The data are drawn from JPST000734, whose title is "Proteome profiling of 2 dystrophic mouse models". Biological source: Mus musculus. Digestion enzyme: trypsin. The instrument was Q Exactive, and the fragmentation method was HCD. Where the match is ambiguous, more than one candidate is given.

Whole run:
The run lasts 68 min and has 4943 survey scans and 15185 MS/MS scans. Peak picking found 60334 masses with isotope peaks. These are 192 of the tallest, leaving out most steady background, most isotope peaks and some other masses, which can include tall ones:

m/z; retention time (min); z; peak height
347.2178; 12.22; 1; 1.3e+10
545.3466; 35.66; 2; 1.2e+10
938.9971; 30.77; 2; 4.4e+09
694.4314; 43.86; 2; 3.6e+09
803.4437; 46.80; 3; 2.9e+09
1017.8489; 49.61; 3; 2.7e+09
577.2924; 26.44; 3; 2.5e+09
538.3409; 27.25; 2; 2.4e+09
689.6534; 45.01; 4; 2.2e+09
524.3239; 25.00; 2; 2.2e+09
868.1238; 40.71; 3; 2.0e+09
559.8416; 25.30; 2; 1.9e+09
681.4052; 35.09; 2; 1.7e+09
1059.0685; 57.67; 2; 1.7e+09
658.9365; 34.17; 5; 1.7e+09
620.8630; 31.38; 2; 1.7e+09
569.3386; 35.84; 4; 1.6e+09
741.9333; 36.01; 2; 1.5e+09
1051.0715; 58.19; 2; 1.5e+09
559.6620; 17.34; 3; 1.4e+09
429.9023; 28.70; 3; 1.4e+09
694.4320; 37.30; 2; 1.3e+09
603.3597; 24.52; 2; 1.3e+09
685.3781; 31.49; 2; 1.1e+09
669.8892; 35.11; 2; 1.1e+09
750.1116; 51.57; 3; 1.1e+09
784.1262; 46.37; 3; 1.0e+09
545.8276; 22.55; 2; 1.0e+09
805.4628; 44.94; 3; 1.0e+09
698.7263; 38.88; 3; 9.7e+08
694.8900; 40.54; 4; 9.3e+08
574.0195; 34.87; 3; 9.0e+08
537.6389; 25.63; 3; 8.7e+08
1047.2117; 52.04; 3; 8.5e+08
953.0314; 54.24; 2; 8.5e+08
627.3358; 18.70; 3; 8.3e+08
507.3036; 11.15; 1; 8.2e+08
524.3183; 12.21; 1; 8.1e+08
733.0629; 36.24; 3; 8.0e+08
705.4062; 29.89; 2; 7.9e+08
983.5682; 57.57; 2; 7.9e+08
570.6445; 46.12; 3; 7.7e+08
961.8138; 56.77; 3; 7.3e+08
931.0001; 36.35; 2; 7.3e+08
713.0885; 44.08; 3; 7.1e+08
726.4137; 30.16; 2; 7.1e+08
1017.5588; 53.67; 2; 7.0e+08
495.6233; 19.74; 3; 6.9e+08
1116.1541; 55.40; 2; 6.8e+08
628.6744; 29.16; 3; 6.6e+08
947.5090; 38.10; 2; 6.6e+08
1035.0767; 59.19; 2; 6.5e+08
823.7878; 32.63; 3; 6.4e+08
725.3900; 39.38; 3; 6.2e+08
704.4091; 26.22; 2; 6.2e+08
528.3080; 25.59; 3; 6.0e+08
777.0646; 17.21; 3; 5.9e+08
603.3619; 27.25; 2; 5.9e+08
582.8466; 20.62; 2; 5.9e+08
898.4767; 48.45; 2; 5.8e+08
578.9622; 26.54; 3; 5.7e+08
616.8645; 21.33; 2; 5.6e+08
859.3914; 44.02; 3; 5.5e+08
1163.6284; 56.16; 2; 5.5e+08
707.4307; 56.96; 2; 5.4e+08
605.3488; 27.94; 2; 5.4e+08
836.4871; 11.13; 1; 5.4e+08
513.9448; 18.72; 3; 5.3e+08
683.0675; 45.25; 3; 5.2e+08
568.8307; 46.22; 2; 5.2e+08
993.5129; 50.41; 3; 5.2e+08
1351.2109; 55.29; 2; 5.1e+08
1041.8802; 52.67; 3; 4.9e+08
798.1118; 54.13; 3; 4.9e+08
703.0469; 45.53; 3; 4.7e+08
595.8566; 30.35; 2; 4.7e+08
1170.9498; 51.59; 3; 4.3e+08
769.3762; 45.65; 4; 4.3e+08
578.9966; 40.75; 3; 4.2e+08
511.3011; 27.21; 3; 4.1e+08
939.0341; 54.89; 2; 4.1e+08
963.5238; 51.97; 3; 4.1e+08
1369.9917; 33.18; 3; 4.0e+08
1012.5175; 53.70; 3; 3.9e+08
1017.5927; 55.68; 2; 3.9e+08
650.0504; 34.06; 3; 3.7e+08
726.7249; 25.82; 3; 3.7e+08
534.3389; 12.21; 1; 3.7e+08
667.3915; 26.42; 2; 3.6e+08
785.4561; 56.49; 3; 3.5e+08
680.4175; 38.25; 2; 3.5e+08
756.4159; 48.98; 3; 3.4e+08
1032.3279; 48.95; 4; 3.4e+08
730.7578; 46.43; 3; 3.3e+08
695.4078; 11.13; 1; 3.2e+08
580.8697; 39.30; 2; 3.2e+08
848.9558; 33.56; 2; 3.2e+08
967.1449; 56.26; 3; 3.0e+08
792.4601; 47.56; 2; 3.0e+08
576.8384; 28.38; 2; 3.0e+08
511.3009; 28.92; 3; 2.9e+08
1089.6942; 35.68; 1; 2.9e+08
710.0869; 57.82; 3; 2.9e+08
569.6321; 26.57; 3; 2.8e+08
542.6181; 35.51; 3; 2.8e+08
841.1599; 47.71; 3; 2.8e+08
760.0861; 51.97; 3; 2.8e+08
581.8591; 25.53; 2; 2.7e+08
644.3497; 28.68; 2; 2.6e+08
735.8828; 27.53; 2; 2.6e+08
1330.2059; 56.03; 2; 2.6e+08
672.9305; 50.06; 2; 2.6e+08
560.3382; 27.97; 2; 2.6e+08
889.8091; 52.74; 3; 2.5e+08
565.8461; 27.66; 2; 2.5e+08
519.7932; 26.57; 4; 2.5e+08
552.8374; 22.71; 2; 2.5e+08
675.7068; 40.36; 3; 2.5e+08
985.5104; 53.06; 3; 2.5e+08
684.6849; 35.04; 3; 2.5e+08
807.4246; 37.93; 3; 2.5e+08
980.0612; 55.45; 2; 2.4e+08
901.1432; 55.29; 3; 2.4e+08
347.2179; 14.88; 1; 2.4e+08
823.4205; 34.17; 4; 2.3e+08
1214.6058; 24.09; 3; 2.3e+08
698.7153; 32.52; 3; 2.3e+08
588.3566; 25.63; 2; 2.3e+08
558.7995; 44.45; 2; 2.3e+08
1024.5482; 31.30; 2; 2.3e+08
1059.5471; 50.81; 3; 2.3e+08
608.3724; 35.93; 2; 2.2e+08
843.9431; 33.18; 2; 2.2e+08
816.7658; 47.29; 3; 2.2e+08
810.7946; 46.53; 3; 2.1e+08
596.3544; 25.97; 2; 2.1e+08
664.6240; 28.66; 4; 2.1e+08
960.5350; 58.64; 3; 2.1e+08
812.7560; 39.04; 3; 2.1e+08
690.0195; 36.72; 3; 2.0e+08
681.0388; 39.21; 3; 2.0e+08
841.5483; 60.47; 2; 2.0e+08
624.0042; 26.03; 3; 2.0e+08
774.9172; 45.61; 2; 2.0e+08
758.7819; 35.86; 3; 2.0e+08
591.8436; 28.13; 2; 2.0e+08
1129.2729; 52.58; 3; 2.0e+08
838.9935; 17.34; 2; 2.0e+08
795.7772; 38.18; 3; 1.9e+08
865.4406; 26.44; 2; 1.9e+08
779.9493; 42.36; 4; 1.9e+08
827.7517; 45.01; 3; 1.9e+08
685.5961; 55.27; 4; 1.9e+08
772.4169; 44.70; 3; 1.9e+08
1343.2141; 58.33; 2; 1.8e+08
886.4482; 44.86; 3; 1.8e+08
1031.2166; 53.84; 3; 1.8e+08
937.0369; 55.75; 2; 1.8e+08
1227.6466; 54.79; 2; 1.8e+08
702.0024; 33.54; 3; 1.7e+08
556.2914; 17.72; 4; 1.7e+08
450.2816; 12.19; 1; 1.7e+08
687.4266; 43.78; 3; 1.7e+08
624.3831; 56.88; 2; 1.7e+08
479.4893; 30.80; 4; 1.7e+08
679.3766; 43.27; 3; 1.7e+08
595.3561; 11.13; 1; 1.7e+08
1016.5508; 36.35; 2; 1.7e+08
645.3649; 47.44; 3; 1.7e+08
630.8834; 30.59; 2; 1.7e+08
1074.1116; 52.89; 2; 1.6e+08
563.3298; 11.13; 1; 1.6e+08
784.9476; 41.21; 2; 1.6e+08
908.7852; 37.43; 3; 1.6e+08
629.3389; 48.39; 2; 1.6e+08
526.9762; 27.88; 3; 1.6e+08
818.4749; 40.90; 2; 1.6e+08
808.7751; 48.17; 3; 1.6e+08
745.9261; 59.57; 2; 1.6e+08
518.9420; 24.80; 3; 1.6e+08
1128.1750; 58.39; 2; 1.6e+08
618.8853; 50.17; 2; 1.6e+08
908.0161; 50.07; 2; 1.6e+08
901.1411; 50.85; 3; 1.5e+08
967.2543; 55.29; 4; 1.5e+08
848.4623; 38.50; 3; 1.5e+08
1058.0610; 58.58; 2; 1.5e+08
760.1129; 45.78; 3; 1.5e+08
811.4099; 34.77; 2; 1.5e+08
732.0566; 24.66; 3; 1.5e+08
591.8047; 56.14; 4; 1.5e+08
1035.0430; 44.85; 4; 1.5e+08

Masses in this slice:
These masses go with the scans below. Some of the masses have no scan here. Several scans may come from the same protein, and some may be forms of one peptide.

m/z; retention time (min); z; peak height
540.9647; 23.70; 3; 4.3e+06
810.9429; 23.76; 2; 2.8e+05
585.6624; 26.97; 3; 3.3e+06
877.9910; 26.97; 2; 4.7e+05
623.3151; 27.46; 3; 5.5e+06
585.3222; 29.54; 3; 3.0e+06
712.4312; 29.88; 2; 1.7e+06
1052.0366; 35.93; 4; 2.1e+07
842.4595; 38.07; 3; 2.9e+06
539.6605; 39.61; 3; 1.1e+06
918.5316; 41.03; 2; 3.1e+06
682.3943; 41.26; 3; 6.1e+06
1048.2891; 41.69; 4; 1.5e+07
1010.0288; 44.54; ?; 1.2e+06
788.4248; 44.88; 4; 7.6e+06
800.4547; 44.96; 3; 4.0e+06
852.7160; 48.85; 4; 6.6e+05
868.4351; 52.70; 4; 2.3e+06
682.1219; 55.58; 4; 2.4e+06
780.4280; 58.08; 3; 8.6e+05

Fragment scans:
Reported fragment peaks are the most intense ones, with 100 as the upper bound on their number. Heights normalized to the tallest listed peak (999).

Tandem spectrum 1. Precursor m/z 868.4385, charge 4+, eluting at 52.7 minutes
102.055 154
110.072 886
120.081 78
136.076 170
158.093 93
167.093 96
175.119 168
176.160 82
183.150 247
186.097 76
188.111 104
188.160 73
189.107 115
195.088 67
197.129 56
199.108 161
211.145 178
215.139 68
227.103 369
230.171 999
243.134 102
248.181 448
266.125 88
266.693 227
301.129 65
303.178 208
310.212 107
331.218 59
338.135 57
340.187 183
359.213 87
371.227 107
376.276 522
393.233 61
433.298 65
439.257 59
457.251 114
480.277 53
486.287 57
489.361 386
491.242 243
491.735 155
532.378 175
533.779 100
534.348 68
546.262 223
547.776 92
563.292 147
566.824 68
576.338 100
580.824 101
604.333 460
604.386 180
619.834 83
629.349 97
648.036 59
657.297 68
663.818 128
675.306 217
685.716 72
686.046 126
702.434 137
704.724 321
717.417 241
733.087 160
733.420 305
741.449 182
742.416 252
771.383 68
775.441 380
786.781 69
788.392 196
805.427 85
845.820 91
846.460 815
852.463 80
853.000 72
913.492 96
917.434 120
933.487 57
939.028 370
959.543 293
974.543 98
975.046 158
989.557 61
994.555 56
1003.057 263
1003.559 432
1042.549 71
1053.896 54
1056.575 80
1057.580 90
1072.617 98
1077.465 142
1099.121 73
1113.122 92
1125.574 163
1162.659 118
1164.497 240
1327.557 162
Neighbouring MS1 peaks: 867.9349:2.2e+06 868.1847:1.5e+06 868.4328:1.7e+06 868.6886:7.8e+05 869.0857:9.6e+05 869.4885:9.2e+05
Ions assigned: 230.171 = cleaved tag, 110.072 = imm H, 846.460 = b5, 604.333 = b3, 1003.559 = b15++ isotope, 939.028 = b13++, 959.543 = b6, 1003.057 = b15++, 717.417 = b4, 1164.497 = y10, 546.262 = y5, 675.306 = y6, 303.178 = y3, 788.392 = y7, 136.076 = imm Y, 175.119 = y1, 1327.557 = y11, 975.046 = b14++ isotope, 102.055 = imm E, 1077.465 = y9, 917.434 = y8, 576.338 = a3, 974.543 = b14++, 158.093 = y1-NH3, 266.125 = internal AGH, 853.000 = b11++, 657.297 = y6-H2O, 331.218 = b1
Ranking:
  [TMT6plex]-TC[Carbamidomethyl]ILEILSSTK[TMT6plex]GDAGHYSC[Carbamidomethyl]EIENEAGR isolated at M+2 | 99%

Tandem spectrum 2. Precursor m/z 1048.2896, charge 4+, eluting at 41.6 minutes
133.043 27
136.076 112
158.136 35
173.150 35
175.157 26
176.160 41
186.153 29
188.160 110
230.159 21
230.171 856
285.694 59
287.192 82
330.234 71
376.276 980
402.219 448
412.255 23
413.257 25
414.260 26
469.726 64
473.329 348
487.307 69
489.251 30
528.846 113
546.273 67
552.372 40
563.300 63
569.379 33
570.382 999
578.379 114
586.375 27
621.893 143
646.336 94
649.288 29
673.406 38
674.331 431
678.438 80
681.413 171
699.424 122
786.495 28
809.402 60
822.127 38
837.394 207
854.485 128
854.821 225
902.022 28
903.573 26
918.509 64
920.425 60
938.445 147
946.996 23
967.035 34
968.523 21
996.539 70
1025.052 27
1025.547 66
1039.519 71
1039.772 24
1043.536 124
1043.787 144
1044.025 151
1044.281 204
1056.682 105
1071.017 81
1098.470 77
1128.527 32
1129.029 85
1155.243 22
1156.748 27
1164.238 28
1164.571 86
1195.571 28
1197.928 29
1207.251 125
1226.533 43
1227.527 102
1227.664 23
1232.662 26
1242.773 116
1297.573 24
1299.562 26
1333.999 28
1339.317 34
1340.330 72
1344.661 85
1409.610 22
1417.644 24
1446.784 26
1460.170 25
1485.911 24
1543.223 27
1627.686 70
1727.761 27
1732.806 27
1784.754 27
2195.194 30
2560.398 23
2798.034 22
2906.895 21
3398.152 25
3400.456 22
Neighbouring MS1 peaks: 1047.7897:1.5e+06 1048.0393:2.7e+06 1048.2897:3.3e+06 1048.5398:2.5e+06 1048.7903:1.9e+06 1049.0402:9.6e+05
Ions assigned: 570.382 = y3, 376.276 = y1, 230.171 = cleaved tag, 402.219 = b2, 674.331 = b5, 473.329 = y2, 854.821 = y17+++ isotope, 837.394 = b6, 681.413 = y4-H2O, 938.445 = b7, 1043.787 = prec-NH3++++ isotope, 621.893 = y7++, 854.485 = y17+++, 1043.536 = prec-NH3++++, 699.424 = y4, 1242.773 = y7, 578.379 = y6++, 528.846 = y5++, 136.076 = imm Y, 1056.682 = y5, 1227.527 = b9 isotope, 646.336 = a5, 1129.029 = b17++ isotope, 287.192 = b1, 1071.017 = b16++, 678.438 = y8++, 1098.470 = b8, 1627.686 = b13, 487.307 = internal K[TMT6plex]E, 546.273 = b4, 809.402 = a6, 920.425 = b7-H2O, 285.694 = y3++, 1226.533 = b9, 552.372 = y3-H2O, 673.406 = internal SVK[TMT6plex]E, 967.035 = y13++, 569.379 = y6-H2O++, 1128.527 = b17++, 489.251 = b3, 586.375 = internal VK[TMT6plex]E, 133.043 = imm C(cam), 1297.573 = b10
Ranking:
  [TMT6plex]-GDSGQYTC[Carbamidomethyl]QATNDVGK[TMT6plex]DMC[Carbamidomethyl]SAQLSVK[TMT6plex]EPPK[TMT6plex] isolated at M+2 | 98%

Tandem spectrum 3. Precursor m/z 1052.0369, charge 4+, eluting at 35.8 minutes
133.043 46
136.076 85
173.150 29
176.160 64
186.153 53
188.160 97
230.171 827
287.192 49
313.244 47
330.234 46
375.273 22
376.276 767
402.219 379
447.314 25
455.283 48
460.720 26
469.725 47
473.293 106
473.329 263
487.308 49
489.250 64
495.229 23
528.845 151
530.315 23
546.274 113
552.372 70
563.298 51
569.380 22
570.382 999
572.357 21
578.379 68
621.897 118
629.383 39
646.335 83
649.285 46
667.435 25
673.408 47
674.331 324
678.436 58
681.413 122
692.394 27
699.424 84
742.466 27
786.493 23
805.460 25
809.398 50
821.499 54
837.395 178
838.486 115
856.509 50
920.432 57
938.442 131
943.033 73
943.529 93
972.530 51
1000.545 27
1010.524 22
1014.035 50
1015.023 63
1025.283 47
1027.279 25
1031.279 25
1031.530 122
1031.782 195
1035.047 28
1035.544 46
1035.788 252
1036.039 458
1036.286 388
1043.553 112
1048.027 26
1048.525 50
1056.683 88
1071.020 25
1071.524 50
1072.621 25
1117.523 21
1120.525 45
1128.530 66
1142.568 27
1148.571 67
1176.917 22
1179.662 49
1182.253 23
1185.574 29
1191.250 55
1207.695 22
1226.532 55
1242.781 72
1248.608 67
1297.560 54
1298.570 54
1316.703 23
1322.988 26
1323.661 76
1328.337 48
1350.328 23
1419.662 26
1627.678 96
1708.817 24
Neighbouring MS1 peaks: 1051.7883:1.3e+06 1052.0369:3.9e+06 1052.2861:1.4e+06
Ions assigned: 570.382 = y3, 230.171 = cleaved tag, 376.276 = y1, 1036.039 = prec-CH4SO++++ isotope, 1036.286 = prec-CH4SO++++ 2nd isotope, 402.219 = b2, 674.331 = b5, 473.329 = y2, 1035.788 = prec-CH4SO++++, 837.395 = b6, 528.845 = y5++, 938.442 = b7, 681.413 = y4-H2O, 621.897 = y7++, 546.274 = b4, 473.293 = internal K[TMT6plex]D, 1627.678 = b13, 1056.683 = y5, 136.076 = imm Y, 699.424 = y4, 646.335 = a5, 1242.781 = y7, 552.372 = y3-H2O, 578.379 = y6++, 1128.530 = b17++, 489.250 = b3, 678.436 = y8++, 920.432 = b7-H2O, 1226.532 = b9, 821.499 = y11++, 1298.570 = b10 isotope, 1297.560 = b10, 1071.524 = b16++ isotope, 809.398 = a6, 287.192 = b1, 487.308 = internal K[TMT6plex]E, 673.408 = internal SVK[TMT6plex]E, 133.043 = imm C(cam), 629.383 = internal DVGK[TMT6plex], 742.466 = y9++, 1071.020 = b16++, 530.315 = internal GK[TMT6plex]D, 569.380 = y6-H2O++
Ranking:
  [TMT6plex]-GDSGQYTC[Carbamidomethyl]QATNDVGK[TMT6plex]DM[Oxidation]C[Carbamidomethyl]SAQLSVK[TMT6plex]EPPK[TMT6plex] isolated at M+1 | 99%

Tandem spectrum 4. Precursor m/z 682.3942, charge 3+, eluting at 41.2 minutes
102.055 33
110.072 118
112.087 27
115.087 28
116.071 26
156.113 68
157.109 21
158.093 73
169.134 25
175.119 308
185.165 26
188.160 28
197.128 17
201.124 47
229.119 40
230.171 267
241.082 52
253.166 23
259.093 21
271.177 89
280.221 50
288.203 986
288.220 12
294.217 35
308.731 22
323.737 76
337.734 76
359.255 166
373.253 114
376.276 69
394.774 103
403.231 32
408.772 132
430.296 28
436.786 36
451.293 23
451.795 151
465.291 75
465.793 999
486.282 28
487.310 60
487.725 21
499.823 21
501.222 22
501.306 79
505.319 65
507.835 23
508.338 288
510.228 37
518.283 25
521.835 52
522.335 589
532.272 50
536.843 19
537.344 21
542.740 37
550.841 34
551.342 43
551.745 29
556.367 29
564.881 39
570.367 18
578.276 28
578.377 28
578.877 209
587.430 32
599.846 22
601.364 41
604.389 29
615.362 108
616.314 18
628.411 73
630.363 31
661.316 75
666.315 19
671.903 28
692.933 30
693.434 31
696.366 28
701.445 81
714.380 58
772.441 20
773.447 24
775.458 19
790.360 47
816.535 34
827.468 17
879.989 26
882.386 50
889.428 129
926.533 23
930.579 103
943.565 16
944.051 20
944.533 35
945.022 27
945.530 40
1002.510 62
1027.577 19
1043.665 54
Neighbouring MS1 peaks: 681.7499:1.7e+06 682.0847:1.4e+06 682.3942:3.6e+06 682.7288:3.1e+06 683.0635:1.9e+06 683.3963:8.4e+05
Ions assigned: 465.793 = b5++, 288.203 = y2, 522.335 = b6++, 175.119 = y1, 230.171 = cleaved tag, 578.877 = b7++, 408.772 = b4++, 889.428 = y7, 373.253 = b3++, 930.579 = b5, 271.177 = y2-NH3, 337.734 = b2++, 661.316 = y5, 158.093 = y1-NH3, 628.411 = b8++, 1002.510 = y8, 1043.665 = b6, 241.082 = internal EE-H2O, 532.272 = y4, 790.360 = y6, 201.124 = internal VE-CO, 229.119 = internal VE, 294.217 = b1++, 816.535 = b4, 102.055 = imm E, 587.430 = b1, 403.231 = y3, 693.434 = b9++ isotope, 692.933 = b9++, 112.087 = imm R-NH3, 259.093 = internal EE, 157.109 = y1-H2O, 570.367 = b7-NH3++
Ranking:
  [TMT6plex]-K[TMT6plex]SAANLIVEEEDLR | 99%

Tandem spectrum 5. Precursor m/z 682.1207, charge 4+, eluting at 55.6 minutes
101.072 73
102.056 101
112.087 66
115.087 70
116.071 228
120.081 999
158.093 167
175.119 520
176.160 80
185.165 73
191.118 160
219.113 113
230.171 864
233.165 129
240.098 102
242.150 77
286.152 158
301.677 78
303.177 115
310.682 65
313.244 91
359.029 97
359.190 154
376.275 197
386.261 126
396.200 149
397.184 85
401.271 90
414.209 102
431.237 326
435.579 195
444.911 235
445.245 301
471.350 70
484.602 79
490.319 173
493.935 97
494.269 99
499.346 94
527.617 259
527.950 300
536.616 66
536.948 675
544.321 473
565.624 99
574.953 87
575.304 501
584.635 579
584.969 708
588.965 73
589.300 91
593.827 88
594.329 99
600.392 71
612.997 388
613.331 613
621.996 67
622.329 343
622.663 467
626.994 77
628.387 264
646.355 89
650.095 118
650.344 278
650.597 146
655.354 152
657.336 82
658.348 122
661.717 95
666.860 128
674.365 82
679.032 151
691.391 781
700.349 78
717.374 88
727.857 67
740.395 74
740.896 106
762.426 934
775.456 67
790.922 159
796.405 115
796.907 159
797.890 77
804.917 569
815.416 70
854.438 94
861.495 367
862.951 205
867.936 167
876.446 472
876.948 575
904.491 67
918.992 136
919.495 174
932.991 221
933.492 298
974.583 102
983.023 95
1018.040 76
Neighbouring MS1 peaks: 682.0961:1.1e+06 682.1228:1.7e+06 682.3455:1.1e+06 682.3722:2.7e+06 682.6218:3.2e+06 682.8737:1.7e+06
Ions assigned: 120.081 = imm F, 762.426 = y6, 230.171 = cleaved tag, 691.391 = y5, 584.969 = b10+++ isotope, 536.948 = b9+++, 584.635 = b10+++, 876.948 = b10++ isotope, 804.917 = b9++, 175.119 = y1, 544.321 = y4, 876.446 = b10++, 622.663 = b11+++ isotope, 861.495 = y7, 622.329 = b11+++, 431.237 = y3, 445.245 = b7+++ isotope, 933.492 = b11++ isotope, 444.911 = b7+++, 932.991 = b11++, 158.093 = y1-NH3, 867.936 = b10-NH3++, 191.118 = internal AF-CO, 796.907 = b9-NH3++ isotope, 286.152 = y2-NH3, 359.190 = b4++, 655.354 = b12+++, 679.032 = b13+++, 666.860 = b7++, 658.348 = b7-NH3++, 796.405 = b9-NH3++, 303.177 = y2, 219.113 = internal AF, 740.896 = b8++ isotope, 974.583 = y8, 414.209 = y3-NH3, 102.056 = imm E, 494.269 = b8+++ isotope, 594.329 = b6-NH3++ isotope, 493.935 = b8+++, 717.374 = b4, 593.827 = b6-NH3++, 674.365 = y5-NH3, 301.677 = b3++, 700.349 = b4-NH3, 242.150 = internal IQ, 1018.040 = b13++, 740.395 = b8++, 101.072 = imm Q, 112.087 = imm R-NH3
Ranking:
  [TMT6plex]-SERDEK[TMT6plex]EFEE[Methyl]LVAFIQQR | 85%

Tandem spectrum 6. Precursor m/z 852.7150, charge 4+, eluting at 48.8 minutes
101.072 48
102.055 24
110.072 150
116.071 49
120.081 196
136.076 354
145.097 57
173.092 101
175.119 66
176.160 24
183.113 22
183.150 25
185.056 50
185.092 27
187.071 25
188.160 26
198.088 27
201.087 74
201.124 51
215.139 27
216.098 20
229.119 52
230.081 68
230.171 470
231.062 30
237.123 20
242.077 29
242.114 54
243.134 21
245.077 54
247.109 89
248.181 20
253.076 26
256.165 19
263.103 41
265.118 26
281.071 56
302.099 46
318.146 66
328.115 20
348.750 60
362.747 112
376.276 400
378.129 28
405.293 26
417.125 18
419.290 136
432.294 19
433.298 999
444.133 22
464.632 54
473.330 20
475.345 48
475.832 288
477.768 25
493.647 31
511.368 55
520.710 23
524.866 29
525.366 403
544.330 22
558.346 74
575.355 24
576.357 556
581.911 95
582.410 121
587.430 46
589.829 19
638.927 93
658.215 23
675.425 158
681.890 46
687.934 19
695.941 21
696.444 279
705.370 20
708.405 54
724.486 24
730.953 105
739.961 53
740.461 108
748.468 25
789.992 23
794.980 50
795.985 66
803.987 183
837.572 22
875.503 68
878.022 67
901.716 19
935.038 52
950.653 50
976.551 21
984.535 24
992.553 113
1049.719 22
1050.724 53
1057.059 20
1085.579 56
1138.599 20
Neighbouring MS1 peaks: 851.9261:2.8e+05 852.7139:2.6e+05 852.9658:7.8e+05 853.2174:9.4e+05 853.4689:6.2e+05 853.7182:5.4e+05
Ions assigned: 433.298 = y2, 576.357 = y3, 230.171 = cleaved tag, 525.366 = b5++, 376.276 = y1, 136.076 = imm Y, 475.832 = b4++, 696.444 = b8++, 120.081 = imm F, 803.987 = b10++, 675.425 = y4, 110.072 = imm H, 419.290 = b3++, 582.410 = b6++ isotope, 992.553 = b13++, 362.747 = b2++, 730.953 = b9-H2O++, 173.092 = internal TA, 581.911 = b6++, 638.927 = b7++, 247.109 = internal YT-H2O, 201.087 = internal AE, 558.346 = y3-H2O, 875.503 = y6, 145.097 = internal TA-CO, 1085.579 = b15++, 464.632 = b8+++, 245.077 = internal DE, 739.961 = b9++, 229.119 = internal EV, 935.038 = b12++, 201.124 = internal EV-CO, 950.653 = b4, 794.980 = b10-H2O++, 101.072 = imm Q, 302.099 = internal DEG, 587.430 = b1, 263.103 = internal FD, 493.647 = b9+++, 231.062 = internal DD, 378.129 = internal FDD, 198.088 = internal SQ-H2O, 215.139 = internal VE[Methyl]-CO, 265.118 = internal YT, 187.071 = internal EG, 102.055 = imm E, 724.486 = b2, 1049.719 = b5, 837.572 = b3, 243.134 = internal VE[Methyl], 976.551 = y7, 216.098 = internal SQ, 1057.059 = b14++, 237.123 = internal YT-CO, 687.934 = b8-NH3++, 417.125 = internal DDEG
Ranking:
  [TMT6plex]-K[TMT6plex]HILVINDSQFDDEGVYTAEVE[Methyl]GK[TMT6plex] | 90%

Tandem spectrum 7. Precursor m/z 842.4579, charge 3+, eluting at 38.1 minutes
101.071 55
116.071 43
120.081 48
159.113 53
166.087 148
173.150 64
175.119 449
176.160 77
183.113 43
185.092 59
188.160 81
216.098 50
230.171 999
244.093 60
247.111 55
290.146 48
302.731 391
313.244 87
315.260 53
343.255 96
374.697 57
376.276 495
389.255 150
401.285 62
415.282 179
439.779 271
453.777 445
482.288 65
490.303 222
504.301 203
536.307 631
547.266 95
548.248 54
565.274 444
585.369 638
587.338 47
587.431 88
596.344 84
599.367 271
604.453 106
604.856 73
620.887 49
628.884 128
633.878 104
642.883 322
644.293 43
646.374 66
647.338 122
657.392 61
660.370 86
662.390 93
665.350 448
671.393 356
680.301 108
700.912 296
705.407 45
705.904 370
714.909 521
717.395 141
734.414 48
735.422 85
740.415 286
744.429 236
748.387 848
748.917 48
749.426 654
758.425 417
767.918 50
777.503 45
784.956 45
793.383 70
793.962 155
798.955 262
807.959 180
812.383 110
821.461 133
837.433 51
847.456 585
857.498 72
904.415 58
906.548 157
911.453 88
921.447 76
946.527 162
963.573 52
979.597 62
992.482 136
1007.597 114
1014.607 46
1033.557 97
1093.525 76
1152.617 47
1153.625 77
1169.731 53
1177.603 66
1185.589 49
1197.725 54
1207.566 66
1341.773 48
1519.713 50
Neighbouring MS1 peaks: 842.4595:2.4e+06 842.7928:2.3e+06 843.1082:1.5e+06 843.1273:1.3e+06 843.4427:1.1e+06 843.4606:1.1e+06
Ions assigned: 230.171 = cleaved tag, 748.387 = y4-CH4SO, 749.426 = b11-H2O++, 536.307 = y2, 847.456 = y5-CH4SO, 714.909 = b10++, 376.276 = y1, 665.350 = y3, 758.425 = b11++, 705.904 = b10-H2O++, 671.393 = b9++, 642.883 = b8++, 599.367 = b7++, 798.955 = b12-H2O++, 807.959 = b12++, 415.282 = b3++, 946.527 = y6-CH4SO, 647.338 = y3-H2O, 812.383 = y4, 633.878 = b8-H2O++, 1033.557 = y7-CH4SO, 343.255 = b1, 662.390 = b9-H2O++, 911.453 = y5, 857.498 = b13++, 1177.603 = y9-CH4SO, 1197.725 = b7, 315.260 = a1, 1169.731 = a7, 1341.773 = b9
Ranking:
  [TMT6plex]-LK[TMT6plex]ETN[Ammonia-loss]GLSGSSVVM[Oxidation]EC[Carbamidomethyl]K[TMT6plex] | 70%

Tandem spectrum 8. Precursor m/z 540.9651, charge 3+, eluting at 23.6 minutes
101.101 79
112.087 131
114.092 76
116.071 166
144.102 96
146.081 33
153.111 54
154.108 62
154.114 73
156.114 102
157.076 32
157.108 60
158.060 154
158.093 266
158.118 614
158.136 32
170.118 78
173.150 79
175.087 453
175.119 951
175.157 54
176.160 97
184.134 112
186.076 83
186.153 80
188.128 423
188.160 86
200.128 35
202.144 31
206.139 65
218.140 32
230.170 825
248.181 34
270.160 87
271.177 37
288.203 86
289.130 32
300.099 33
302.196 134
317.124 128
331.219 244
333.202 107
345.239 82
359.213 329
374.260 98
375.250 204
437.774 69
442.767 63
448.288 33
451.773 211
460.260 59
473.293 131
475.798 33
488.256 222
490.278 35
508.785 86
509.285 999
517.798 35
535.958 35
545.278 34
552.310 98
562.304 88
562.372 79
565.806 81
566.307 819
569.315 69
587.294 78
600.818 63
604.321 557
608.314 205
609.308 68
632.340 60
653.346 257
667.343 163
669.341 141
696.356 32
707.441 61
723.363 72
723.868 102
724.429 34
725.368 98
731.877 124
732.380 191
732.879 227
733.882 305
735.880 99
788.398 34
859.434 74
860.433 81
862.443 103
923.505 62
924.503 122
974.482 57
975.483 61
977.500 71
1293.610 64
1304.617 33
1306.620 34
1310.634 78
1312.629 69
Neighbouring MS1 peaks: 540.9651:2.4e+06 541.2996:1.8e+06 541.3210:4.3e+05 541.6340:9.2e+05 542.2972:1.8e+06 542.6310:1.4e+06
Ions assigned: 509.285 = b5++, 175.119 = y1, 230.170 = cleaved tag, 566.307 = b6++, 604.321 = y4, 359.213 = b1, 158.093 = y1-NH3, 331.219 = a1, 488.256 = b2, 451.773 = b4++, 667.343 = b7++, 112.087 = imm R-NH3, 288.203 = y2, 587.294 = y4-NH3, 442.767 = b4-H2O++, 157.108 = y1-H2O, 460.260 = a2, 271.177 = y2-NH3, 490.278 = y3, 545.278 = b3
Ranking:
  [TMT6plex]-EEGK[TMT6plex]DNW[Oxidation]IR | 90%

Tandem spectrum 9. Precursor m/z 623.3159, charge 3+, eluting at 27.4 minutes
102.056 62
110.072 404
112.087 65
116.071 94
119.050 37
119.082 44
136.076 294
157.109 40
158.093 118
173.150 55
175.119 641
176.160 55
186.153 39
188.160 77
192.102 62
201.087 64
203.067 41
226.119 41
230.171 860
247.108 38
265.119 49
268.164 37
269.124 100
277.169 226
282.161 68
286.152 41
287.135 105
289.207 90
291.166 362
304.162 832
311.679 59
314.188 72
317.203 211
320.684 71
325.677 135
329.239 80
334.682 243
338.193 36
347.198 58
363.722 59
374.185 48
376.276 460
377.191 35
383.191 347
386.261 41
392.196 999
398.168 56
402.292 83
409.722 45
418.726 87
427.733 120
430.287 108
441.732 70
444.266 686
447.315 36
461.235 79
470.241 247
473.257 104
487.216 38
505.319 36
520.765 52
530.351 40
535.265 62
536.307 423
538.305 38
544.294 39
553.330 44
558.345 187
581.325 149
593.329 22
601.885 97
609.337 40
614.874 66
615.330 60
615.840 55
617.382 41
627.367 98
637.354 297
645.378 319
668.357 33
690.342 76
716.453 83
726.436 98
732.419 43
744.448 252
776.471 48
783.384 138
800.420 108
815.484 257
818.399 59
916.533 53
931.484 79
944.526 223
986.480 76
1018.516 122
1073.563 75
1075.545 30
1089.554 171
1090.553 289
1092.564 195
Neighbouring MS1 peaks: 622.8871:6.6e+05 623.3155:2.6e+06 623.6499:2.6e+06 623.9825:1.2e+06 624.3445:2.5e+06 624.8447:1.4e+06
Ions assigned: 392.196 = b5++, 230.171 = cleaved tag, 444.266 = b2, 376.276 = y1, 536.307 = y2, 110.072 = imm H, 291.166 = b3++, 383.191 = b5-H2O++, 637.354 = y3, 136.076 = imm Y, 470.241 = b7++, 334.682 = b4++, 581.325 = b3, 783.384 = b5, 325.677 = b4-H2O++, 800.420 = y4, 329.239 = b1, 461.235 = b7-H2O++, 986.480 = y6, 441.732 = b6++, 282.161 = b3-H2O++, 102.056 = imm E, 553.330 = a3, 668.357 = b4
Ranking:
  [TMT6plex]-VDHSDVGEYTC[Carbamidomethyl]K[TMT6plex] | 99%

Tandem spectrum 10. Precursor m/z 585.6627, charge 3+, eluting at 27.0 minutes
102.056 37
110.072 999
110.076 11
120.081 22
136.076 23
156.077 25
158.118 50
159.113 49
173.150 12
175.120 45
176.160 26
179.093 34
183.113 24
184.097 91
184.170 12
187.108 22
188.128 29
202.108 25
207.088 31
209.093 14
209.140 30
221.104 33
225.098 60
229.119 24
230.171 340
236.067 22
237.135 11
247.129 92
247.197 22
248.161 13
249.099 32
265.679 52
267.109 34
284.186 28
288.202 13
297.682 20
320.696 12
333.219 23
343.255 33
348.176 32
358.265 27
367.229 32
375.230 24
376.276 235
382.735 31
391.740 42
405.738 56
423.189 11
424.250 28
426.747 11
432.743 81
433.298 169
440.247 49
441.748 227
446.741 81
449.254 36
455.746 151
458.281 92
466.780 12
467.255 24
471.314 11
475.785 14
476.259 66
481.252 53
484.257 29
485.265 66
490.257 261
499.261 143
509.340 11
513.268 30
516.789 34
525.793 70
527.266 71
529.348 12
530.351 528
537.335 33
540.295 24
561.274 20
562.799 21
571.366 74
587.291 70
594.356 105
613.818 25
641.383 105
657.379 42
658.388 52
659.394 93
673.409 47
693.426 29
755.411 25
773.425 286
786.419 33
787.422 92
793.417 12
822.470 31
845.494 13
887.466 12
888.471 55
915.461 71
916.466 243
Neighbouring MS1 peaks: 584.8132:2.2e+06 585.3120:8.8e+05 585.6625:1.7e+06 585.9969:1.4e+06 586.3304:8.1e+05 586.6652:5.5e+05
Ions assigned: 110.072 = imm H, 530.351 = y3, 230.171 = cleaved tag, 773.425 = b4, 490.257 = b6-H2O++, 376.276 = y1, 433.298 = y2, 455.746 = b5++, 499.261 = b6++, 641.383 = y4-H2O, 659.394 = y4, 458.281 = b1, 446.741 = b5-H2O++, 571.366 = b2, 225.098 = internal HS, 265.679 = y3++, 159.113 = internal SV-CO, 102.056 = imm E, 207.088 = internal HS-H2O, 358.265 = y1-H2O, 755.411 = b4-H2O, 229.119 = internal VE, 187.108 = internal SV, 845.494 = y6, 320.696 = b3-H2O++
Ranking:
  [TMT6plex]-K[Succinyl]LSDHSVEPGK[TMT6plex] | 90%

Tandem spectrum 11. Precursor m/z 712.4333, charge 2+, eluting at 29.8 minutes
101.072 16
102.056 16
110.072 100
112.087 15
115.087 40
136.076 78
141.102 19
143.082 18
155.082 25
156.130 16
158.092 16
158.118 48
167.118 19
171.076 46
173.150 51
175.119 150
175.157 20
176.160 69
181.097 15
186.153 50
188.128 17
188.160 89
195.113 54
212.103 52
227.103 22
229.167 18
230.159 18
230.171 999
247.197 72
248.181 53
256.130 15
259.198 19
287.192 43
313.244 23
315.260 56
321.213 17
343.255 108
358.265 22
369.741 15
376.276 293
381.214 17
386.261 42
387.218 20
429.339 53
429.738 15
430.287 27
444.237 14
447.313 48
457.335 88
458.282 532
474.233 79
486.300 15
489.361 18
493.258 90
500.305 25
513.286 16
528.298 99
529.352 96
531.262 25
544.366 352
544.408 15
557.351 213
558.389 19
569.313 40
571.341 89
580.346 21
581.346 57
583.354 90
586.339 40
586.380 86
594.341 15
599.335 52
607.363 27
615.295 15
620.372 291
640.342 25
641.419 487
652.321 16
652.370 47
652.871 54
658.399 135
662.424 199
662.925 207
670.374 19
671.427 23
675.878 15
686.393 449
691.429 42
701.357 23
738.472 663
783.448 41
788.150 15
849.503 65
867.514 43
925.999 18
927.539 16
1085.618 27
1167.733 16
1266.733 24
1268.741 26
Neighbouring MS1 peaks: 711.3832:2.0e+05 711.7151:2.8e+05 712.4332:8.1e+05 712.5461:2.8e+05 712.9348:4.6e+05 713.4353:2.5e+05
Ions assigned: 230.171 = cleaved tag, 738.472 = y5, 458.282 = b1, 641.419 = y4, 686.393 = b3, 544.366 = y3, 376.276 = y1, 557.351 = b2, 658.399 = a3, 529.352 = a2, 849.503 = y6-H2O, 195.113 = internal PP, 447.313 = y2, 867.514 = y6, 783.448 = b4, 430.287 = a1, 358.265 = y1-H2O, 227.103 = internal EP, 167.118 = internal PP-CO, 321.213 = y4++, 102.056 = imm E, 369.741 = y5++
Ranking:
  [TMT6plex]-K[Succinyl]VEPPPAK[TMT6plex] | 90%

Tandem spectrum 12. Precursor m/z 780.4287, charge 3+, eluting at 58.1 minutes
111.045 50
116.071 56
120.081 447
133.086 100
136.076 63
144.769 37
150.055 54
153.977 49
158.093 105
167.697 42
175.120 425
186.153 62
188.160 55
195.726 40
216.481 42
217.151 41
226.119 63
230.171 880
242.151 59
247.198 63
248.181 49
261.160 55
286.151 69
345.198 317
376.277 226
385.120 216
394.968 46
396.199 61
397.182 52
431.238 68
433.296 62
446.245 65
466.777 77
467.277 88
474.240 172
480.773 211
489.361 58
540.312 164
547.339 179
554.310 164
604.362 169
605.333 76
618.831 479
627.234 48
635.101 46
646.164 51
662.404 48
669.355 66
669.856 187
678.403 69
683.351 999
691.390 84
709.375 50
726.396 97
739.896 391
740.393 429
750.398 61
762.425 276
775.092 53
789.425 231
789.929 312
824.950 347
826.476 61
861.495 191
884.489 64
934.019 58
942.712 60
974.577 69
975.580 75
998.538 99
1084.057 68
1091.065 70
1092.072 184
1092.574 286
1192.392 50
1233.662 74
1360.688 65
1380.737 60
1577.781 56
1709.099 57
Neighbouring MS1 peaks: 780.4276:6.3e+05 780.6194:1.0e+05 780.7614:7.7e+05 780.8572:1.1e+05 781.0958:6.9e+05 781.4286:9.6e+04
Against scan 5, the neutral mass is about 386.19 Da lighter. Recurring here: that scan's y1, y3, y5, y6, y7 and y8. Moved by the same mass, divided by the ion's charge: scan 5's b10++ to 683.351 (b7++ here), b11++ to 739.896 (b8++ here), b13++ to 824.950 (b10++ here).
Ions assigned: 683.351 = b7++, 230.171 = cleaved tag, 618.831 = b6++, 120.081 = imm F, 740.393 = b8++ isotope, 175.120 = y1, 739.896 = b8++, 824.950 = b10++, 345.198 = b1, 789.929 = b9++ isotope, 762.425 = y6, 789.425 = b9++, 480.773 = b4++, 861.495 = y7, 474.240 = b2, 554.310 = b5++, 158.093 = y1-NH3, 691.390 = y5, 975.580 = y8 isotope, 974.577 = y8, 286.151 = y2-NH3, 431.238 = y3, 446.245 = a2, 242.151 = internal IQ, 261.160 = internal FI
Ranking:
  [TMT6plex]-DEK[TMT6plex]EFEELVAFIQQR | 99%

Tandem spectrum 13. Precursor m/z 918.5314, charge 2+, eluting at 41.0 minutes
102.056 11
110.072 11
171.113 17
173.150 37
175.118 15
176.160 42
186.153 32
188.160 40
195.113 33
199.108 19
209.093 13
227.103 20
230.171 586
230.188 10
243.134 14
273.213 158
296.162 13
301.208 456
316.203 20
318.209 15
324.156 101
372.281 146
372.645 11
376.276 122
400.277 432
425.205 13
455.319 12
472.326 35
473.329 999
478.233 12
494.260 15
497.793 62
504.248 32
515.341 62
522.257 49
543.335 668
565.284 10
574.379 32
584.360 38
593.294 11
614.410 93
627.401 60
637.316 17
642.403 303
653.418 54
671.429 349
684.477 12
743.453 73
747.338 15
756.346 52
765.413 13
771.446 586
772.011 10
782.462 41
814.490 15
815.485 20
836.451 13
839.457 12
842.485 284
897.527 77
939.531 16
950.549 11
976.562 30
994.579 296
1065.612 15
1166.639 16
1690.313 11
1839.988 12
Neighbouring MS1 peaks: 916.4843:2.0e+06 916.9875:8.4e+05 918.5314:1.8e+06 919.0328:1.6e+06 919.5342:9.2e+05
Ions assigned: 473.329 = y2, 543.335 = b3, 230.171 = cleaved tag, 771.446 = b5, 301.208 = b1, 400.277 = b2, 671.429 = y4, 642.403 = b4, 994.579 = y7, 842.485 = b6, 273.213 = a1, 372.281 = a2, 376.276 = y1, 324.156 = internal PPE, 614.410 = a4, 897.527 = y6, 743.453 = a5, 515.341 = a3, 497.793 = y7++, 653.418 = y4-H2O, 522.257 = internal PPEPT, 782.462 = y5-H2O, 195.113 = internal PP, 574.379 = y3, 976.562 = y7-H2O, 227.103 = internal PE, 199.108 = internal PT, 171.113 = internal PT-CO, 939.531 = b7, 1065.612 = y8, 814.490 = a6, 243.134 = internal VE[Methyl], 296.162 = internal PTP, 425.205 = internal PEPT, 209.093 = internal PE-H2O, 455.319 = y2-H2O, 102.056 = imm E
Ranking:
  [TMT6plex]-AVE[Methyl]VEAPPEPTPK[TMT6plex] | 90%

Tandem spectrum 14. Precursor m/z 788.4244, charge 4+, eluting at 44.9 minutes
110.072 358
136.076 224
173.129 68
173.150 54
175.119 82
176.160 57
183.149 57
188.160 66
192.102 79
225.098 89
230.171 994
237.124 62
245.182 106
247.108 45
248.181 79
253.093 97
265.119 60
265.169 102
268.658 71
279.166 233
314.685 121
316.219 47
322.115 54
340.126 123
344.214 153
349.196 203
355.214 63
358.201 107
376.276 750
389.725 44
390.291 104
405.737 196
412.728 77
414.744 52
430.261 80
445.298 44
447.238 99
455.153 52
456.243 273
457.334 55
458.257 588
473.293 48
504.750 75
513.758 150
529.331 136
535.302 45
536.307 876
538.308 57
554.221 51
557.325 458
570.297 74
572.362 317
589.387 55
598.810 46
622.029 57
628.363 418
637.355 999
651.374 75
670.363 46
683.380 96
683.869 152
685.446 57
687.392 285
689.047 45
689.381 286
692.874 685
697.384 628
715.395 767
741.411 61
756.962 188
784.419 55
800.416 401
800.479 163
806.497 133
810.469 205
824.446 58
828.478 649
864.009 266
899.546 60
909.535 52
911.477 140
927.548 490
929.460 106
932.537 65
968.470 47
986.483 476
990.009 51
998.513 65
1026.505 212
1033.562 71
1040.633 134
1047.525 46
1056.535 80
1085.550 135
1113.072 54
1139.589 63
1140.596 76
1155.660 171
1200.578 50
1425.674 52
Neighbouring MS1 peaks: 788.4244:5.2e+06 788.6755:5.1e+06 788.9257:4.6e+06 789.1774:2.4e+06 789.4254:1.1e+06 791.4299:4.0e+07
Compared with scan 9, the neutral mass is about 1282.74 Da heavier. Shared peaks include scan 9's y1, y2, y3, y4 and y6. Shifted by that mass, divided by the ion's charge: scan 9's b3++ to 932.537 (b13++ here), b5++ to 1033.562 (b15++ here).
Ions assigned: 637.355 = y3, 230.171 = cleaved tag, 536.307 = y2, 715.395 = b5, 376.276 = y1, 828.478 = b6, 697.384 = b5-H2O, 458.257 = b2, 927.548 = b7, 986.483 = y6, 557.325 = b3, 628.363 = b4, 800.416 = y4, 110.072 = imm H, 572.362 = internal N[Deamidated]K[TMT6plex]V, 689.381 = b15+++, 687.392 = internal N[Deamidated]K[TMT6plex]VD, 864.009 = b12++, 136.076 = imm Y, 810.469 = b6-H2O, 756.962 = b10++, 1155.660 = b9, 800.479 = a6, 344.214 = b1, 529.331 = a3, 1085.550 = y7, 1040.633 = b8, 806.497 = b11++, 340.126 = internal DHS, 929.460 = y5, 253.093 = internal DH, 225.098 = internal HS, 430.261 = a2, 268.658 = y2++, 1033.562 = b15++, 932.537 = b13++, 998.513 = y13++, 237.124 = internal YT-CO, 741.411 = b17+++, 899.546 = a7, 265.119 = internal YT, 622.029 = b13+++, 685.446 = internal VIN[Deamidated]K[TMT6plex], 784.419 = b18+++, 457.334 = internal K[TMT6plex]V, 322.115 = internal DHS-H2O, 909.535 = b7-H2O, 455.153 = internal DHSD, 990.009 = y13-NH3++, 1200.578 = y8, 473.293 = internal N[Deamidated]K[TMT6plex], 316.219 = a1, 968.470 = y6-H2O, 1047.525 = y14-NH3++, 247.108 = internal YT-H2O, 445.298 = internal N[Deamidated]K[TMT6plex]-CO
Ranking:
  [TMT6plex]-NNVASLVIN[Deamidated]K[TMT6plex]VDHSDVGEYTC[Carbamidomethyl]K[TMT6plex] | 99%

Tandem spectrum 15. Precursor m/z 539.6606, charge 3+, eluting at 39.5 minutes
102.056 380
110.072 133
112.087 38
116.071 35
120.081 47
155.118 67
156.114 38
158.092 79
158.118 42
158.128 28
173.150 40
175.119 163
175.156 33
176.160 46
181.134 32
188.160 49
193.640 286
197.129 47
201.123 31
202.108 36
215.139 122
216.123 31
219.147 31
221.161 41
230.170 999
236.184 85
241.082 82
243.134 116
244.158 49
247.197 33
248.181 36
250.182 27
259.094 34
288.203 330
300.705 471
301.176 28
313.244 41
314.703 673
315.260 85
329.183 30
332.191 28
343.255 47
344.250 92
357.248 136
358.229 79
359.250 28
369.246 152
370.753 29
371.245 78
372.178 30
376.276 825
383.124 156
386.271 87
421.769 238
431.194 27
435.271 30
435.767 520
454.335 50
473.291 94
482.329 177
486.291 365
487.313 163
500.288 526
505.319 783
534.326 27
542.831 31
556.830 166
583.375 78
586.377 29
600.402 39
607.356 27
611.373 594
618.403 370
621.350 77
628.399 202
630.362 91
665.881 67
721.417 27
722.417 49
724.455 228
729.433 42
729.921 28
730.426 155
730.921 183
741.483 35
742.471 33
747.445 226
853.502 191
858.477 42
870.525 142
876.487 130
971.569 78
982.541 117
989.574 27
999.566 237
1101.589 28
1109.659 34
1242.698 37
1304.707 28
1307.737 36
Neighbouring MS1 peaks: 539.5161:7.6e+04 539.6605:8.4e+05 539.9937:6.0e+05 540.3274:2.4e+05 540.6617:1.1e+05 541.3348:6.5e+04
Ions assigned: 230.170 = cleaved tag, 376.276 = y1, 505.319 = y2, 314.703 = b3++, 611.373 = b3-NH3, 500.288 = b6++, 435.767 = b5++, 102.056 = imm E, 618.403 = y3, 193.640 = b1++, 999.566 = b6, 724.455 = b4-NH3, 747.445 = y4, 628.399 = b3, 853.502 = b5-NH3, 482.329 = b2-NH3, 556.830 = b7++, 487.313 = y2-H2O, 730.426 = y4-NH3, 870.525 = b5, 876.487 = y5, 215.139 = internal LE-CO, 982.541 = b6-NH3, 243.134 = internal LE, 386.271 = b1, 241.082 = internal EE-H2O, 971.569 = y6-H2O, 371.245 = b4++, 621.350 = b8++, 244.158 = y2-H2O++, 858.477 = y5-H2O, 729.433 = y4-H2O, 600.402 = a3, 112.087 = imm R-NH3, 741.483 = b4, 259.094 = internal EE, 372.178 = internal EIE, 359.250 = y1-NH3, 1101.589 = y7-NH3, 250.182 = b2++, 989.574 = y6
Ranking:
  [TMT6plex]-RLEIEELEK[TMT6plex] | 99%

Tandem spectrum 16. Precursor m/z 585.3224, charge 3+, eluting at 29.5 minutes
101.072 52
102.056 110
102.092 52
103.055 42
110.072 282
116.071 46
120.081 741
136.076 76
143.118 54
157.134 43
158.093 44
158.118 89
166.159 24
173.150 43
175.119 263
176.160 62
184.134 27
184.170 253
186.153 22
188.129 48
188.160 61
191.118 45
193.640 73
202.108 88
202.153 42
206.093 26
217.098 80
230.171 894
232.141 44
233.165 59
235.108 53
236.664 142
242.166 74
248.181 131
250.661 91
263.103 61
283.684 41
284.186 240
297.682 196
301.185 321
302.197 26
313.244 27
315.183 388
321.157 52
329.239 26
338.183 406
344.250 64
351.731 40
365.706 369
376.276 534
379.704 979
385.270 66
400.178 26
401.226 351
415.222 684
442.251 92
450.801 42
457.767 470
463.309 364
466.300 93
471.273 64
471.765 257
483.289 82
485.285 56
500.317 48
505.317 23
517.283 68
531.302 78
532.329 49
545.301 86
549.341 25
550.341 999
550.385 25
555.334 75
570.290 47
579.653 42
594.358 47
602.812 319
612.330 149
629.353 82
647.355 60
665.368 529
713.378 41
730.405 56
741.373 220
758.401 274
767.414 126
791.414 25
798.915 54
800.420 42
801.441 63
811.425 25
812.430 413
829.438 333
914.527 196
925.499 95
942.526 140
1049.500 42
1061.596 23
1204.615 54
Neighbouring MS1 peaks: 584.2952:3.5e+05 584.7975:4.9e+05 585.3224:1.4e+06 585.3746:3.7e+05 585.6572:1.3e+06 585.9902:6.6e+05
Ions assigned: 550.341 = y3, 379.704 = b4++, 230.171 = cleaved tag, 120.081 = imm F, 415.222 = b5++, 376.276 = y1, 665.368 = y4, 812.430 = y5, 315.183 = b3++, 463.309 = y2, 829.438 = b5, 602.812 = b8++, 758.401 = b4, 471.765 = b6++, 741.373 = b4-NH3, 914.527 = a6, 612.330 = b3-NH3, 942.526 = b6, 102.056 = imm E, 925.499 = b6-NH3, 250.661 = b2++, 545.301 = b7++, 629.353 = b3, 483.289 = b2-NH3, 193.640 = b1++, 801.441 = a5, 263.103 = internal FD, 647.355 = y4-H2O, 730.405 = a4, 1204.615 = b8, 235.108 = internal FD-CO, 532.329 = y3-H2O, 500.317 = b2, 811.425 = b5-H2O
Ranking:
  [TMT6plex]-RNEEAIFDSSK[TMT6plex] | 99%

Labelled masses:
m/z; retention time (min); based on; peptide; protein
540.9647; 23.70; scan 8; [TMT6plex]-EEGK[TMT6plex]DNW[Oxidation]IR; Ttn
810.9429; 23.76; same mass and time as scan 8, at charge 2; [TMT6plex]-EEGK[TMT6plex]DNW[Oxidation]IR; Ttn
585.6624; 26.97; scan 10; [TMT6plex]-K[Succinyl]LSDHSVEPGK[TMT6plex]; Ttn
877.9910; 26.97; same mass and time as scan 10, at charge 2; [TMT6plex]-K[Succinyl]LSDHSVEPGK[TMT6plex]; Ttn
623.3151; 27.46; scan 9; [TMT6plex]-VDHSDVGEYTC[Carbamidomethyl]K[TMT6plex]; Ttn
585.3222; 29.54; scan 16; [TMT6plex]-RNEEAIFDSSK[TMT6plex]; Ttn
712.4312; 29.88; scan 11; [TMT6plex]-K[Succinyl]VEPPPAK[TMT6plex]; Ttn (or a close relative)
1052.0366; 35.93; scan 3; [TMT6plex]-GDSGQYTC[Carbamidomethyl]QATNDVGK[TMT6plex]DM[Oxidation]C[Carbamidomethyl]SAQLSVK[TMT6plex]EPPK[TMT6plex] isolated at M+1; Ttn
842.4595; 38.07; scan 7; [TMT6plex]-LK[TMT6plex]ETN[Ammonia-loss]GLSGSSVVM[Oxidation]EC[Carbamidomethyl]K[TMT6plex] (uncertain); Ttn, if the peptide is right
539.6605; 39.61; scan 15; [TMT6plex]-RLEIEELEK[TMT6plex]; Ttn
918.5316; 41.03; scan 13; [TMT6plex]-AVE[Methyl]VEAPPEPTPK[TMT6plex]; Ttn
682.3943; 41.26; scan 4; [TMT6plex]-K[TMT6plex]SAANLIVEEEDLR; Ttn
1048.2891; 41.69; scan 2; [TMT6plex]-GDSGQYTC[Carbamidomethyl]QATNDVGK[TMT6plex]DMC[Carbamidomethyl]SAQLSVK[TMT6plex]EPPK[TMT6plex] isolated at M+2; Ttn
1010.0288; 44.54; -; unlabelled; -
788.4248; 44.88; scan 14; [TMT6plex]-NNVASLVIN[Deamidated]K[TMT6plex]VDHSDVGEYTC[Carbamidomethyl]K[TMT6plex]; Ttn
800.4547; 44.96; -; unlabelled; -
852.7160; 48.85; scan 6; [TMT6plex]-K[TMT6plex]HILVINDSQFDDEGVYTAEVE[Methyl]GK[TMT6plex]; Ttn
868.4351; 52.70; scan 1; [TMT6plex]-TC[Carbamidomethyl]ILEILSSTK[TMT6plex]GDAGHYSC[Carbamidomethyl]EIENEAGR isolated at M+2; Ttn
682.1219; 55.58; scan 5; [TMT6plex]-SERDEK[TMT6plex]EFEE[Methyl]LVAFIQQR; Ttn
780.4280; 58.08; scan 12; [TMT6plex]-DEK[TMT6plex]EFEELVAFIQQR; Ttn

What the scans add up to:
- Scans 1, 2, 3, 4, 5, 6, 8, 9, 10, 11, 12, 13, 14, 15 and 16: 14 peptides of Titin (Ttn, A2ASS6). These scans cover residues 6879-6889, 6928-6954, 7224-7253, 7960-7981, 9511-9537, 10928-10935, 12775-12787, 13327-13350, 14463-14473, 14511-14524 and 15121-15129 of its 35213 residues. 1 of the peptides could also come from a close relative. Scan 7 may belong here too.